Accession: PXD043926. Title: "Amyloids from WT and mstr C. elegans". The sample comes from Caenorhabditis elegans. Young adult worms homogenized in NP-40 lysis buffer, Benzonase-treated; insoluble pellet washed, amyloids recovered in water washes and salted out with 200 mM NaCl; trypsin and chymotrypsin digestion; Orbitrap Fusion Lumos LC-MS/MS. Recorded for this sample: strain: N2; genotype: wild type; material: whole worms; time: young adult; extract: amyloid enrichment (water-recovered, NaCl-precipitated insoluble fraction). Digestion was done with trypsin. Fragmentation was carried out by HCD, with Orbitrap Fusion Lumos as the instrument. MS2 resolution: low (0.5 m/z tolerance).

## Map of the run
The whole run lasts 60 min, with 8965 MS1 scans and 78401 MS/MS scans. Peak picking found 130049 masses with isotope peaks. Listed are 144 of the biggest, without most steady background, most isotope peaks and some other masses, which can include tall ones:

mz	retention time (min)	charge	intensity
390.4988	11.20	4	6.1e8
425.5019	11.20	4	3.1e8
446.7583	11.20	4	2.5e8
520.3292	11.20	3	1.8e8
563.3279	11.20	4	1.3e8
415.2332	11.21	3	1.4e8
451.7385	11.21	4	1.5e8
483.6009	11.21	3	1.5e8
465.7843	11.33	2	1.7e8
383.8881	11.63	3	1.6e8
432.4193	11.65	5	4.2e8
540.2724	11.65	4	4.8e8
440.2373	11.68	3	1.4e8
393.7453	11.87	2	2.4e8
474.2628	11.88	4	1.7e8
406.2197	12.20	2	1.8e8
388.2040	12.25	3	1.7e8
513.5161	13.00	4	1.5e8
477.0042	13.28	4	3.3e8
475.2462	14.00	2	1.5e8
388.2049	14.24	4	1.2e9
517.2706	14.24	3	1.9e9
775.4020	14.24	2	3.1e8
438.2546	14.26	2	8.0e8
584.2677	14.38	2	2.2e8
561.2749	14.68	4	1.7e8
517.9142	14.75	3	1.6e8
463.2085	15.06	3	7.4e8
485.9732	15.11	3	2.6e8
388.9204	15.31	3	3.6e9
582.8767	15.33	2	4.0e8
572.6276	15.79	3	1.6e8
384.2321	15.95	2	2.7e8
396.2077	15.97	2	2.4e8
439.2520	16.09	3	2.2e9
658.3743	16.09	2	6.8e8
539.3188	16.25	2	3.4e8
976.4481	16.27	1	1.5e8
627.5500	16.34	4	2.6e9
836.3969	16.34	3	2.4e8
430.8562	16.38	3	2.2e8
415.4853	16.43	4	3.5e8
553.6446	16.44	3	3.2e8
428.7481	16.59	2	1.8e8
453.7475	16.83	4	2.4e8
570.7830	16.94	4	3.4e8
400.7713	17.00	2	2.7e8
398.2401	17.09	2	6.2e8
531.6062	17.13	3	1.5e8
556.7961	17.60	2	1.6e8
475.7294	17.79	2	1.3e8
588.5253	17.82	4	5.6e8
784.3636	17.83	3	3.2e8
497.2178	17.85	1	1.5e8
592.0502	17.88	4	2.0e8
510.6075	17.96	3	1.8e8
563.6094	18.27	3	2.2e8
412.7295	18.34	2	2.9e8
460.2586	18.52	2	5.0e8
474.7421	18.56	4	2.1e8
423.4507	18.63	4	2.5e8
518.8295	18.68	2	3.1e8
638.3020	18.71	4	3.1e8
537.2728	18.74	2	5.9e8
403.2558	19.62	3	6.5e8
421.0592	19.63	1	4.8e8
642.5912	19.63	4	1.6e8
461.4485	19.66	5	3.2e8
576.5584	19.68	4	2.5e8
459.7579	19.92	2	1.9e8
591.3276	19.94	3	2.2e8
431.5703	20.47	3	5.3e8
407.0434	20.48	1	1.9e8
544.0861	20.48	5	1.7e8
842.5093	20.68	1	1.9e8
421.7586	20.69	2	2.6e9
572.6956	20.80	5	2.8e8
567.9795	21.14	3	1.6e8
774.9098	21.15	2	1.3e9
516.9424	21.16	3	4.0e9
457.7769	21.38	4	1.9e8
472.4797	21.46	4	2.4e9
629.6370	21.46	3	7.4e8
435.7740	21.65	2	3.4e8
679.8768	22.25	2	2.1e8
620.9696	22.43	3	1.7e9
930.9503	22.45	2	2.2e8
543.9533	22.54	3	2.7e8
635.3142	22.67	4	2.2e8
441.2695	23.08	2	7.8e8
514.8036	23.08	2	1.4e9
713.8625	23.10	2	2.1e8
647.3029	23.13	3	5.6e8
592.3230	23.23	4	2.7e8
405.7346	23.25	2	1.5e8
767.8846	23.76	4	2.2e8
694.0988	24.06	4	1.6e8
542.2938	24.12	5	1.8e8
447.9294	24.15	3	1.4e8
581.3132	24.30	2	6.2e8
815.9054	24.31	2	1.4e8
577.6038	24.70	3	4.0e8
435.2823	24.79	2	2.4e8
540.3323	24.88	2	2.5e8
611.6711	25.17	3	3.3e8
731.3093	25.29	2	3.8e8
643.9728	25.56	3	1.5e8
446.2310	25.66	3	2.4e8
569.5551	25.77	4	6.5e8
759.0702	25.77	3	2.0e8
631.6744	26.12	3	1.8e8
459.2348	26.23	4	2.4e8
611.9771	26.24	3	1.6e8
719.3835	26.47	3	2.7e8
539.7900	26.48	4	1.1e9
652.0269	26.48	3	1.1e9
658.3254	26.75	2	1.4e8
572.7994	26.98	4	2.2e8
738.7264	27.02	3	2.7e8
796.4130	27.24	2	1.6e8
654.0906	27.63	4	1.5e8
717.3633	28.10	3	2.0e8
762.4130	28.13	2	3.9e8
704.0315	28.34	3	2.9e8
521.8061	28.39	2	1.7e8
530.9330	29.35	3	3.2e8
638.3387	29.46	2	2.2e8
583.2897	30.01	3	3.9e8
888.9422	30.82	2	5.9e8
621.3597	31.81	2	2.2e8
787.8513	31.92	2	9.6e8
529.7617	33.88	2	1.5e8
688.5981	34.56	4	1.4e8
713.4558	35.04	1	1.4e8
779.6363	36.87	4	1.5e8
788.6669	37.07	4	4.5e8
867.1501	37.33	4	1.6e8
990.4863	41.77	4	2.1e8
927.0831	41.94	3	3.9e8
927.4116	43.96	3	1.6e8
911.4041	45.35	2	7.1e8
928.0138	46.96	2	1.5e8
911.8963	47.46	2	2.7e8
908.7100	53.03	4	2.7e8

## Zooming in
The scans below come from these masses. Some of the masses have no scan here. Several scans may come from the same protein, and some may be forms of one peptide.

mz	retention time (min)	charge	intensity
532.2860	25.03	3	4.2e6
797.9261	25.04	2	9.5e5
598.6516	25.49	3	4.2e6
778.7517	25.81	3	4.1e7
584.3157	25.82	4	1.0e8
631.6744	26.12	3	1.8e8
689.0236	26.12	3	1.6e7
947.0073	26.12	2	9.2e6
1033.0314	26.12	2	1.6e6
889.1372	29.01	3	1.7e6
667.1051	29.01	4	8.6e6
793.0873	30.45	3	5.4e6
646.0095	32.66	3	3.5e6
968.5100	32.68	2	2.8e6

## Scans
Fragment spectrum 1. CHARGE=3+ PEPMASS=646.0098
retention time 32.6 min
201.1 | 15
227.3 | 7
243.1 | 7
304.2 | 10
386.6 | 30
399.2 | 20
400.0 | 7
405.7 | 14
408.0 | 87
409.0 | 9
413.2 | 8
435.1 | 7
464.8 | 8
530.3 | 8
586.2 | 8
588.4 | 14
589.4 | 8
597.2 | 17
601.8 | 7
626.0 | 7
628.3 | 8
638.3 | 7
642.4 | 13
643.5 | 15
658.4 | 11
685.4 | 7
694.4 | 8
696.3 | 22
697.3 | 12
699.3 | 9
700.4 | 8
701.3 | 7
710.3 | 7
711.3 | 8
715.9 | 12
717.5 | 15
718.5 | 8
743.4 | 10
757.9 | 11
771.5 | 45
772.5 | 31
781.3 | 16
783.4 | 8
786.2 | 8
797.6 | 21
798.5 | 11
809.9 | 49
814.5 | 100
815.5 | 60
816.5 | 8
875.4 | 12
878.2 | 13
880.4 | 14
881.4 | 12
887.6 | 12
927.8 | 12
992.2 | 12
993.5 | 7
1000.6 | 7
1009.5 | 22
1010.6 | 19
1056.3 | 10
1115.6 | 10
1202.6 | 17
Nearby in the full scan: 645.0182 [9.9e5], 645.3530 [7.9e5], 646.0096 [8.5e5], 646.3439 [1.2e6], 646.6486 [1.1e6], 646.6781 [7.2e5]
Top candidate: VAQNPADLAELPEEK[Carbamyl]IR
Estimated confidence: probable, 90%
Marked peaks: y4+ 588.4, y5+ 717.5, y6+ 814.5, y6++ 408.0, y7+ 927.8, b4+ 413.2, b7+ 696.3, b8++ 405.7, b9+ 880.4, b10+ 1009.5, b7+ iso1 697.3, y5+ iso1 718.5, y6+ iso1 815.5

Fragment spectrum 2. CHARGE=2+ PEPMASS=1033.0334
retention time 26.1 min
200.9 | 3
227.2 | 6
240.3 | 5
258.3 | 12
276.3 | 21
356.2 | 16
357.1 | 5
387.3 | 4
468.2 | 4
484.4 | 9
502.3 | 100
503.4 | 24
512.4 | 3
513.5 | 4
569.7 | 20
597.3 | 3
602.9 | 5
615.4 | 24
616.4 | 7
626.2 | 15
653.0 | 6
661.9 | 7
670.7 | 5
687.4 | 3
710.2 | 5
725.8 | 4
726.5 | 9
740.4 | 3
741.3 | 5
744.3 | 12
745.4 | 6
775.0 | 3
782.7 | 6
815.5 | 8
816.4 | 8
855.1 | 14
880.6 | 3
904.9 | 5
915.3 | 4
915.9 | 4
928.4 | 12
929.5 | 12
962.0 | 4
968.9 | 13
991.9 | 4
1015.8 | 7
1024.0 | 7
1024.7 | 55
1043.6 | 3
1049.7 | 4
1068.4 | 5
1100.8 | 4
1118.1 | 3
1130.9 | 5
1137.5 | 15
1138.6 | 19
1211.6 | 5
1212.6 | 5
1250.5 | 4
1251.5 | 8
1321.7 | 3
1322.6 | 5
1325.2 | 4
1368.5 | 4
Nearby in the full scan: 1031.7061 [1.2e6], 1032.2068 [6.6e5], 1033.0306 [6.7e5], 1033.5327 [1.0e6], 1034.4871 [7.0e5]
Top candidate: EGVRVAQNPADLAELPEEK
Estimated confidence: secure, 99%
Marked peaks: y2+ 276.3, y4+ 502.3, y5+ 615.4, y6+ 744.3, y7+ 815.5, y8+ 928.4, y9+ 1043.6, y11+ 1211.6, y18++ 968.9, b7+ 740.4, b11+ 1137.5, b11++ 569.7, b12+ 1250.5, b12++ 626.2, b13+ 1321.7, y3-H2O+ 387.3, y6-H2O+ 726.5, a3+ or y2-H2O+ 258.3, precursor-H2O++ 1024.0, y4+ iso1 503.4, y5+ iso1 616.4, y6+ iso1 745.4

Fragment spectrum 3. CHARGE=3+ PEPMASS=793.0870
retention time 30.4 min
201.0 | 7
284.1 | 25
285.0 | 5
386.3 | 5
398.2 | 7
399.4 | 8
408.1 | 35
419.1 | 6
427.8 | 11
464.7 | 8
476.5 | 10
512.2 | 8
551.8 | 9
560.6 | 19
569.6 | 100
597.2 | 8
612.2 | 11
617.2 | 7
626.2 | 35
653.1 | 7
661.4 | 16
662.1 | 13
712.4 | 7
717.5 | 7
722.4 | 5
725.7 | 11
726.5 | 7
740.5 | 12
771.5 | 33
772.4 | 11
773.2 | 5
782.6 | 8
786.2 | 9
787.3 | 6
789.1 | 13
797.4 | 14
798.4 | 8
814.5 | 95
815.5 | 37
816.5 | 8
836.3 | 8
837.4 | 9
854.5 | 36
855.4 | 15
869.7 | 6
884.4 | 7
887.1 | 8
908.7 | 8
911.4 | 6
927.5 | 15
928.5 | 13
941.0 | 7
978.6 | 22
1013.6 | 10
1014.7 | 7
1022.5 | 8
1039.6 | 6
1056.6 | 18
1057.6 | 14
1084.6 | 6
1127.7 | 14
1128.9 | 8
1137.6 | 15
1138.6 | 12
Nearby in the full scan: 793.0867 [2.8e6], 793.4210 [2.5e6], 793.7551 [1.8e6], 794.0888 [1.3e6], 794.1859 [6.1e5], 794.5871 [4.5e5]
Relative to scan 1, this peptide measures about 441.23 Da heavier. Recurring here: that scan's y5+, y6+, y6++ and y7+. Shifted by that mass, divided by the ion's charge: that scan's b4+ to 854.5 (b8+ here), b7+ to 1137.6 (b11+ here), b8++ to 626.2 (b12++ here).
Top candidate: EGVRVAQNPADLAELPEEK[Carbamyl]IR
Estimated confidence: probable, 90%
Marked peaks: y5+ 717.5, y6+ 814.5, y6++ 408.1, y7+ 927.5, y8+ 1056.6, y9+ 1127.7, b7+ 740.5, b8+ 854.5, b8++ 427.8, b10+ 1022.5, b10++ 512.2, b11+ 1137.6, b11++ 569.6, b12++ 626.2, b13++ 661.4, b15++ 782.6, y6-NH3+ 797.4, y8-NH3+ 1039.6, b7-H2O+ 722.4, b8-NH3+ 837.4, b9++ or y12+++ 476.5, y6-NH3+ iso1 798.4, y6+ iso1 815.5, b8+ iso1 855.4, y8+ iso1 1057.6, y9+ iso1 1128.9, b11+ iso1 1138.6

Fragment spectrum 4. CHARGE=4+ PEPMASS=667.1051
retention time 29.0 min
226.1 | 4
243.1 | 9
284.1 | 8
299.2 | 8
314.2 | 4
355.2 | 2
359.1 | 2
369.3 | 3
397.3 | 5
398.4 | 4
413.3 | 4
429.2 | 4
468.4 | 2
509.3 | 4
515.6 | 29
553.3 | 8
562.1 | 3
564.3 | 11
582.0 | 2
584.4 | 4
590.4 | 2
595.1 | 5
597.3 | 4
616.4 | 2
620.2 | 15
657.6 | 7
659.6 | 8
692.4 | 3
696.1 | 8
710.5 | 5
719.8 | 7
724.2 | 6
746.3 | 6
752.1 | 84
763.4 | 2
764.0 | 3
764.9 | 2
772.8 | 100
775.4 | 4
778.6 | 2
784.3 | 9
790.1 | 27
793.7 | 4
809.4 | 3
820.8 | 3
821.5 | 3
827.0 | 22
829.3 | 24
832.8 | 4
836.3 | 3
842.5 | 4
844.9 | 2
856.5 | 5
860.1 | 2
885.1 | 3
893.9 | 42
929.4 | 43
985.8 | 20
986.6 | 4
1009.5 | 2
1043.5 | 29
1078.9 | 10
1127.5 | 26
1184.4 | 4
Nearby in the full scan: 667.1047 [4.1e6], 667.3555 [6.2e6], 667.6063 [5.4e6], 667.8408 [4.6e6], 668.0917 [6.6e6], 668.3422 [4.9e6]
Compared with scan 1, the neutral mass is about 729.38 Da heavier. The peaks in common include that scan's b4+ and b10+. Shifted by that mass, divided by the ion's charge: scan 1's y6++ to 772.8 (y13++ here).
Top candidate: VAQNPADLAELPEEKIRMSEGIVR
Estimated confidence: secure, 99%
Marked peaks: y13++ 772.8, y13+++ 515.6, y14++ 829.3, y15++ 893.9, y17++ 985.8, y19++ 1078.9, y20++ 1127.5, y20+++ 752.1, y21+++ 790.1, b3+ 299.2, b4+ 413.3, b8+ 809.4, b10+ 1009.5, b16++ 860.1, y3-H2O+ 369.3, b6-NH3+ 564.3, y14+++ or a6+ 553.3, b7+ or y18+++ 696.1, y18++ or y9-NH3+ 1043.5

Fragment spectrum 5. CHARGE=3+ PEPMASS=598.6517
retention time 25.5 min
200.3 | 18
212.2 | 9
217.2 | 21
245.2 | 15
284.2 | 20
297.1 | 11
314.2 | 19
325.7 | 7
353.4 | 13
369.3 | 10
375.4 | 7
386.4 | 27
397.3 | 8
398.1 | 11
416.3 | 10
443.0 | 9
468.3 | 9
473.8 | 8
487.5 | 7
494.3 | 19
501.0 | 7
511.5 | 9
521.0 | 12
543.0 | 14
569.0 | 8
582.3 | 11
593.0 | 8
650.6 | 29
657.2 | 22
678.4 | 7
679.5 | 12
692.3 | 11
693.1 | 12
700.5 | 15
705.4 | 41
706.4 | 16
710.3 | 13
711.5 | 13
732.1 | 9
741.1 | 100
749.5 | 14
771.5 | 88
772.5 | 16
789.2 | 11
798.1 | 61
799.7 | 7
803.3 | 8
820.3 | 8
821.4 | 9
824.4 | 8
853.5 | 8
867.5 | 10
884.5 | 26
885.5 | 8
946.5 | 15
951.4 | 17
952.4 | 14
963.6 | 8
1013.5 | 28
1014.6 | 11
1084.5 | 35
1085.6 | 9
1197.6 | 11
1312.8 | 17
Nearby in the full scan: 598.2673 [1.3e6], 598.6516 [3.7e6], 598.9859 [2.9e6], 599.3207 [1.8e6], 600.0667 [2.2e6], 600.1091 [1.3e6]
Top candidate: AQNPADLAELPEEKIR
Estimated confidence: secure, 99%
Marked peaks: y3+ 416.3, y6+ 771.5, y6++ 386.4, y7+ 884.5, y7++ 443.0, y8+ 1013.5, y9+ 1084.5, y9++ 543.0, y10+ 1197.6, y11+ 1312.8, y11++ 657.2, y13++ 741.1, y14++ 798.1, b3+ 314.2, b7+ 710.3, y7-NH3+ 867.5, y13-H2O++ 732.1, b3-NH3+ 297.1, b7-H2O+ or y12++ 692.3, precursor-H2O+++ 593.0, y6+ iso1 772.5, y7+ iso1 885.5, y8+ iso1 1014.6, y9+ iso1 1085.6

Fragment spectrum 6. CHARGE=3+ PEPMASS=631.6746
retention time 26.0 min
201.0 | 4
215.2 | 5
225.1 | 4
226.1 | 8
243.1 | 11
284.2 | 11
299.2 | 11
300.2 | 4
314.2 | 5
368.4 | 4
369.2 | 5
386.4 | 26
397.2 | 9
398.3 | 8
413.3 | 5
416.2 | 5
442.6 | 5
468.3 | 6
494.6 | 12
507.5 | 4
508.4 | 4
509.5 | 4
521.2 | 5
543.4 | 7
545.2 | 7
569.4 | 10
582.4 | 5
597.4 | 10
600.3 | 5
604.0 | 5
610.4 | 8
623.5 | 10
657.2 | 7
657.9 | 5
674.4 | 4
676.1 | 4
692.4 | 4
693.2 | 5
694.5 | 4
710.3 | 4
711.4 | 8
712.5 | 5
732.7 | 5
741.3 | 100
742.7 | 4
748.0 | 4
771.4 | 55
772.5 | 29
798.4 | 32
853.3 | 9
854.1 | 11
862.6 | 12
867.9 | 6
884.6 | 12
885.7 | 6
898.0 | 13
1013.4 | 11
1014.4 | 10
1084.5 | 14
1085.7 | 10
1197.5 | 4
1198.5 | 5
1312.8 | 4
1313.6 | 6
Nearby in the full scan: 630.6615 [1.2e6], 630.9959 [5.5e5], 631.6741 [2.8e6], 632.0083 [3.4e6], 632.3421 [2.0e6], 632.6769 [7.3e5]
Against scan 1, this peptide measures about 43.01 Da lighter. Recurring here: scan 1's b4+. Moved by the same mass, divided by the ion's charge: that scan's y5+ to 674.4, y6+ to 771.4, y6++ to 386.4, y7+ to 884.6.
Top candidate: VAQNPADLAELPEEKIR
Estimated confidence: secure, 99%
Marked peaks: y3+ 416.2, y5+ 674.4, y6+ 771.4, y6++ 386.4, y7+ 884.6, y8+ 1013.4, y8++ 507.5, y9+ 1084.5, y11+ 1312.8, y12++ 692.4, y13++ 741.3, y13+++ 494.6, y14++ 798.4, b3+ 299.2, b4+ 413.3, b12++ 610.4, y15-H2O++ or y15-NH3++ 853.3, y6+ iso1 772.5, y7+ iso1 885.7

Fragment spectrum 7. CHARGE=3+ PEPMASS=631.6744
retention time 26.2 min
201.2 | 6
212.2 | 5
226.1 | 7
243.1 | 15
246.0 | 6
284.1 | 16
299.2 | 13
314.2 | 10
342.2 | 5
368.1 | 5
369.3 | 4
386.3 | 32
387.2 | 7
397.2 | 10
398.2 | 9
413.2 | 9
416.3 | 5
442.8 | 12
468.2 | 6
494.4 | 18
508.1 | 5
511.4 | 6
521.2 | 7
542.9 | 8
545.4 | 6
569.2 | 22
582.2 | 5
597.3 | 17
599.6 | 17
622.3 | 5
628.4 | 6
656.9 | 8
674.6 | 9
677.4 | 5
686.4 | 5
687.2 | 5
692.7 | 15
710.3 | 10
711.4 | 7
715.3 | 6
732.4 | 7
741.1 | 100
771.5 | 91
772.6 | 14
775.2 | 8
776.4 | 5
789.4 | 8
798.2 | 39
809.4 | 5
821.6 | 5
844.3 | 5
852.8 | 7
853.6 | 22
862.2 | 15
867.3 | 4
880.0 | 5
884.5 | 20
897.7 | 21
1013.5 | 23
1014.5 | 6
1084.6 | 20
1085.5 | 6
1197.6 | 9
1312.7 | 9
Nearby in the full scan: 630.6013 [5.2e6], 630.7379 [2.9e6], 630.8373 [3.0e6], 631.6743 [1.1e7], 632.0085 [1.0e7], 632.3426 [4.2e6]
Same precursor as scan 6 and at about the same time. Recurring here: that scan's y7+, y8+, y9+, y11+, y12++, y13++, y13+++ and y14++.
Top candidate: VAQNPADLAELPEEKIR
Estimated confidence: secure, 99%
Marked peaks: y3+ 416.3, y4+ 545.4, y6+ 771.5, y6++ 386.3, y7+ 884.5, y7++ 442.8, y8+ 1013.5, y9+ 1084.6, y9++ 542.9, y10+ 1197.6, y10++ 599.6, y11+ 1312.7, y11++ 656.9, y12++ 692.7, y13++ 741.1, y13+++ 494.4, y14++ 798.2, y15++ 862.2, y16++ 897.7, b3+ 299.2, b4+ 413.2, b8+ 809.4, y6+ iso1 772.6, y8+ iso1 1014.5, y9+ iso1 1085.5

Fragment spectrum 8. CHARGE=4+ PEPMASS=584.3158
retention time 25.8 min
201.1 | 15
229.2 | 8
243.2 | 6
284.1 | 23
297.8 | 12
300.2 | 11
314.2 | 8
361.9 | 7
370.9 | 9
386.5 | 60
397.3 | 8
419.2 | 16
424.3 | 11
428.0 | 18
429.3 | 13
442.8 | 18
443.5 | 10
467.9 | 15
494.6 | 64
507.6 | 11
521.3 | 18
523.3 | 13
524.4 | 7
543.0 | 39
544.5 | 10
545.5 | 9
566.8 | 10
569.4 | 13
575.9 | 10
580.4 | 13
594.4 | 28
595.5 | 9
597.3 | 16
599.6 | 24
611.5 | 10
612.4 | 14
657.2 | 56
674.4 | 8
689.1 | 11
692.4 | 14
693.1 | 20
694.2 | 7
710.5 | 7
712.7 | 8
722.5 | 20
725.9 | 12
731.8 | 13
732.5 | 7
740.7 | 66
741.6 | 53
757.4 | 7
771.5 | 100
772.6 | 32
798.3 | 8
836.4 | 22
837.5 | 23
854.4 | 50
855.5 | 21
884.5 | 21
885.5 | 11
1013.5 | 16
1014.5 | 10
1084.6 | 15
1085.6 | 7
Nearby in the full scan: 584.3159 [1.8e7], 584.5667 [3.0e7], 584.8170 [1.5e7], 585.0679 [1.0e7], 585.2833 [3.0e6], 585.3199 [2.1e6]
Compared with scan 3, the neutral mass is about 43.01 Da lighter. The peaks in common include that scan's b8+, b8++ and b11++. Shifted by that mass, divided by the ion's charge: that scan's y5+ to 674.4, y6+ to 771.5, y6++ to 386.5, y7+ to 884.5, y8+ to 1013.5.
Top candidate: EGVRVAQNPADLAELPEEKIR
Estimated confidence: secure, 99%
Marked peaks: y5+ 674.4, y6+ 771.5, y6++ 386.5, y7+ 884.5, y7++ 442.8, y8+ 1013.5, y9+ 1084.6, y9++ 543.0, y10++ 599.6, y11++ 657.2, y12++ 692.4, y13++ 740.7, y13+++ 494.6, y14++ 798.3, b6+ 612.4, b7++ 370.9, b8+ 854.4, b8++ 428.0, b11++ 569.4, b14++ 725.9, b4-H2O+ 424.3, b5-H2O+ 523.3, b6-H2O+ 594.4, b8-H2O+ 836.4, b8-NH3+ 837.5, b6-H2O+ iso1 595.5, y6+ iso1 772.6, b8+ iso1 855.5, y7+ iso1 885.5, y8+ iso1 1014.5, y9+ iso1 1085.6

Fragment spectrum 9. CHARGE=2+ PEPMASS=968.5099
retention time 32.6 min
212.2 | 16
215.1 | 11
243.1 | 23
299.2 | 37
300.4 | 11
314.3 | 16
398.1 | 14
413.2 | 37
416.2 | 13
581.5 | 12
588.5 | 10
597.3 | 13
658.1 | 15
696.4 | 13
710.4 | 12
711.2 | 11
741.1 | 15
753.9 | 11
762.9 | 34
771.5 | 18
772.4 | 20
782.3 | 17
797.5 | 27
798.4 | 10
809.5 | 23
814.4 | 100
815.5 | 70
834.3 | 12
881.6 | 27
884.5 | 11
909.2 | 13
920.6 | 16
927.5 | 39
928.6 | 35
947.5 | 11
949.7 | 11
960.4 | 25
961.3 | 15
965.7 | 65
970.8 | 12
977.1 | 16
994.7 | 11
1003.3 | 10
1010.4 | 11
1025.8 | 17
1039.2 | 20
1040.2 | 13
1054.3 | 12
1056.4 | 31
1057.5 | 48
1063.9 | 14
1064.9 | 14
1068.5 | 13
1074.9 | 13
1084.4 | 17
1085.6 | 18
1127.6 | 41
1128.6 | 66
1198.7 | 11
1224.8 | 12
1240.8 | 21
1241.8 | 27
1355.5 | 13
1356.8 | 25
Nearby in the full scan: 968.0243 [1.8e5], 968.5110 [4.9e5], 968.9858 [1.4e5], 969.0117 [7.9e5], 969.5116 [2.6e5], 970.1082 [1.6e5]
Same neutral mass as scan 1, in a different charge state and at about the same time. Recurring here: that scan's b4+, b7+, y4+, y6+ and y7+.
Top candidate: VAQNPADLAELPEEK[Carbamyl]IR
Estimated confidence: probable, 85%
Marked peaks: y4+ 588.5, y6+ 814.4, y7+ 927.5, y8+ 1056.4, y9+ 1127.6, y10+ 1240.8, y11+ 1355.5, b3+ 299.2, b4+ 413.2, b6+ 581.5, b7+ 696.4, b8+ 809.5

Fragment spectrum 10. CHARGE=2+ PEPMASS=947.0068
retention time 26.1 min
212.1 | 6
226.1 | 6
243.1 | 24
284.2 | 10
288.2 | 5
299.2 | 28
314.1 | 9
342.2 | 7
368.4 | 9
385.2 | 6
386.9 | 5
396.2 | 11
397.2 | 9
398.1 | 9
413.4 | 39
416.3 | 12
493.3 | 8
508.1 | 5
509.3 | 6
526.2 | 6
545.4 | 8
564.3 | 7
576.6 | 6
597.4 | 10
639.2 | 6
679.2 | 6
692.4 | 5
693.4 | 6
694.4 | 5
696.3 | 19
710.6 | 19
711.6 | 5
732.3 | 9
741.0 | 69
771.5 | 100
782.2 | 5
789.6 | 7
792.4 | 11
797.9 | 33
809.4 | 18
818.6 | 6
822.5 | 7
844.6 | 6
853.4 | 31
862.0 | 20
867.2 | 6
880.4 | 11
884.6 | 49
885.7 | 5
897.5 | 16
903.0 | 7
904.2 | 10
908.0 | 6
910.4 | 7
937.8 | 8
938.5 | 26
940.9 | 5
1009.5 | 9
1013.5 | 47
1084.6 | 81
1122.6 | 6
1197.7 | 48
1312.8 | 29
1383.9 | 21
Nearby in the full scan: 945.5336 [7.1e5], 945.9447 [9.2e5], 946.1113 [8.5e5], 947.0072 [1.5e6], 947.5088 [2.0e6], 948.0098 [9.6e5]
Same neutral mass as scan 7, at another charge and at about the same time. Shared peaks include scan 7's y9+, y10+, y11+, y12++, y13++, y14++, y15++ and y16++.
Top candidate: VAQNPADLAELPEEKIR
Estimated confidence: secure, 99%
Marked peaks: y2+ 288.2, y3+ 416.3, y4+ 545.4, y6+ 771.5, y7+ 884.6, y8+ 1013.5, y9+ 1084.6, y10+ 1197.7, y11+ 1312.8, y12+ 1383.9, y12++ 692.4, y13++ 741.0, y14++ 797.9, y15++ 862.0, y16++ 897.5, b3+ 299.2, b4+ 413.4, b7+ 696.3, b8+ 809.4, b9+ 880.4, b10+ 1009.5, b11+ 1122.6, b4-NH3+ 396.2, b5-NH3+ 493.3, b6-NH3+ 564.3, b7-NH3+ 679.2, b8-NH3+ 792.4, a4+ 385.2, y7+ iso1 885.7

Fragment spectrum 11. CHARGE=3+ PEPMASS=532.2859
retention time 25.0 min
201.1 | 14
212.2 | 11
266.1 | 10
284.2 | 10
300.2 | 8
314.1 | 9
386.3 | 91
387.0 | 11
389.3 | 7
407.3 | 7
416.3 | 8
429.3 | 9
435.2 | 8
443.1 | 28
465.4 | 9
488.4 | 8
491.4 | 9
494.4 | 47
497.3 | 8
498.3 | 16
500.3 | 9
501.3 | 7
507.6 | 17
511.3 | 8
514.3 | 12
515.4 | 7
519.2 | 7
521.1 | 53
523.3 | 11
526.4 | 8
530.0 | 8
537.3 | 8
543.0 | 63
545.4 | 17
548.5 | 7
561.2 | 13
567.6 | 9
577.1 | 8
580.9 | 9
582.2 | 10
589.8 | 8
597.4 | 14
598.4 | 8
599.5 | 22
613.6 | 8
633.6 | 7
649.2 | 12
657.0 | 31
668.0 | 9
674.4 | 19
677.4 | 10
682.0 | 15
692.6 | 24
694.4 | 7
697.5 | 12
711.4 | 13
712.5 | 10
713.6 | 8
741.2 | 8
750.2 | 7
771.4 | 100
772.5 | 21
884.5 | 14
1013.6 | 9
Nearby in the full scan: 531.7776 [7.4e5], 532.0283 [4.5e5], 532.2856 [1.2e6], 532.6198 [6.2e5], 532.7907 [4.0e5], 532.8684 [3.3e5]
Against scan 5, the neutral mass is about 199.10 Da lighter. Recurring here: scan 5's y6+, y6++, y7+, y7++, y8+, y9++, y11++ and y13++. Shifted by that mass: that scan's b7+ to 511.3 (b5+ here).
Top candidate: NPADLAELPEEKIR
Estimated confidence: secure, 99%
Marked peaks: y3+ 416.3, y4+ 545.4, y5+ 674.4, y6+ 771.4, y6++ 386.3, y7+ 884.5, y7++ 443.1, y8+ 1013.6, y8++ 507.6, y9++ 543.0, y10++ 599.5, y11++ 657.0, y12++ 692.6, y13++ 741.2, y13+++ 494.4, b2+ 212.2, b5+ 511.3, b6+ 582.2, b7+ 711.4, b3-NH3+ 266.1, b7-NH3+ 694.4, y6+ iso1 772.5

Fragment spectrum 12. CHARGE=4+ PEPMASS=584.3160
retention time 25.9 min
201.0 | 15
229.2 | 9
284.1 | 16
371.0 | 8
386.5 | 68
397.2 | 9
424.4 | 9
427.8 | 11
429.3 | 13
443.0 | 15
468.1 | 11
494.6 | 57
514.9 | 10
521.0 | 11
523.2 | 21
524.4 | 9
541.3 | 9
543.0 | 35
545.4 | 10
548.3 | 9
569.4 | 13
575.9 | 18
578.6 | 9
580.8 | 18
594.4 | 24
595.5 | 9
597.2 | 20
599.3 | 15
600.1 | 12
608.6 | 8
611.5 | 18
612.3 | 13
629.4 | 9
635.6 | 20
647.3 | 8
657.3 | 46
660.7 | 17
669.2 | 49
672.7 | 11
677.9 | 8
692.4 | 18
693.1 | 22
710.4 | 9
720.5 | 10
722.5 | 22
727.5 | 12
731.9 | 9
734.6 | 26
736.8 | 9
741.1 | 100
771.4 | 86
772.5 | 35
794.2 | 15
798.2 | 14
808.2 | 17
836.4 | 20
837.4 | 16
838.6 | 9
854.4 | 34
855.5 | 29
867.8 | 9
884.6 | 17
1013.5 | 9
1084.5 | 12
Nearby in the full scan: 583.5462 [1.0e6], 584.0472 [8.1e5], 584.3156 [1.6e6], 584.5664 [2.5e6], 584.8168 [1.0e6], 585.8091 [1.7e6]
The same precursor as scan 8 and at about the same time. Recurring here: scan 8's y9+, y9++, y10++, y11++, y12++, y13++, y13+++ and y14++.
Top candidate: EGVRVAQNPADLAELPEEKIR
Estimated confidence: secure, 99%
Marked peaks: y4+ 545.4, y6+ 771.4, y6++ 386.5, y7+ 884.6, y8+ 1013.5, y9+ 1084.5, y9++ 543.0, y10++ 599.3, y11++ 657.3, y12++ 692.4, y13++ 741.1, y13+++ 494.6, y14++ 798.2, b5+ 541.3, b7++ 371.0, b8+ 854.4, b8++ 427.8, b11++ 569.4, b6-H2O+ 594.4, b7-H2O+ 722.5, b8-H2O+ 836.4, b6-H2O+ iso1 595.5, y6+ iso1 772.5

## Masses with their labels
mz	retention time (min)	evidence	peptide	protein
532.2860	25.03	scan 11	NPADLAELPEEKIR	unc-87
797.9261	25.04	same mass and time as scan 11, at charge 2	NPADLAELPEEKIR	unc-87
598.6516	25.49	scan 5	AQNPADLAELPEEKIR	unc-87
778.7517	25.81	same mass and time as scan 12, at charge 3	EGVRVAQNPADLAELPEEKIR	unc-87
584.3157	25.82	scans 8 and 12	EGVRVAQNPADLAELPEEKIR	unc-87
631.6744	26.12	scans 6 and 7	VAQNPADLAELPEEKIR	unc-87
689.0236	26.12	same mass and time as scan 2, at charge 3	EGVRVAQNPADLAELPEEK	unc-87
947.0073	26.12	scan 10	VAQNPADLAELPEEKIR	unc-87
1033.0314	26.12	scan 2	EGVRVAQNPADLAELPEEK	unc-87
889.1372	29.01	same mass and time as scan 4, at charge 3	VAQNPADLAELPEEKIRMSEGIVR	unc-87
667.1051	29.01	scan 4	VAQNPADLAELPEEKIRMSEGIVR	unc-87
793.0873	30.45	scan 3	EGVRVAQNPADLAELPEEK[Carbamyl]IR	unc-87
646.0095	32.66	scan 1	VAQNPADLAELPEEK[Carbamyl]IR	unc-87
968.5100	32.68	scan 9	VAQNPADLAELPEEK[Carbamyl]IR	unc-87

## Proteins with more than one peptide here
- Scans 1, 2, 3, 4, 5, 6, 7, 8, 9, 10, 11 and 12: 6 peptides of Protein unc-87 (unc-87, P37806). These scans cover residues 312-339 of its 565 residues.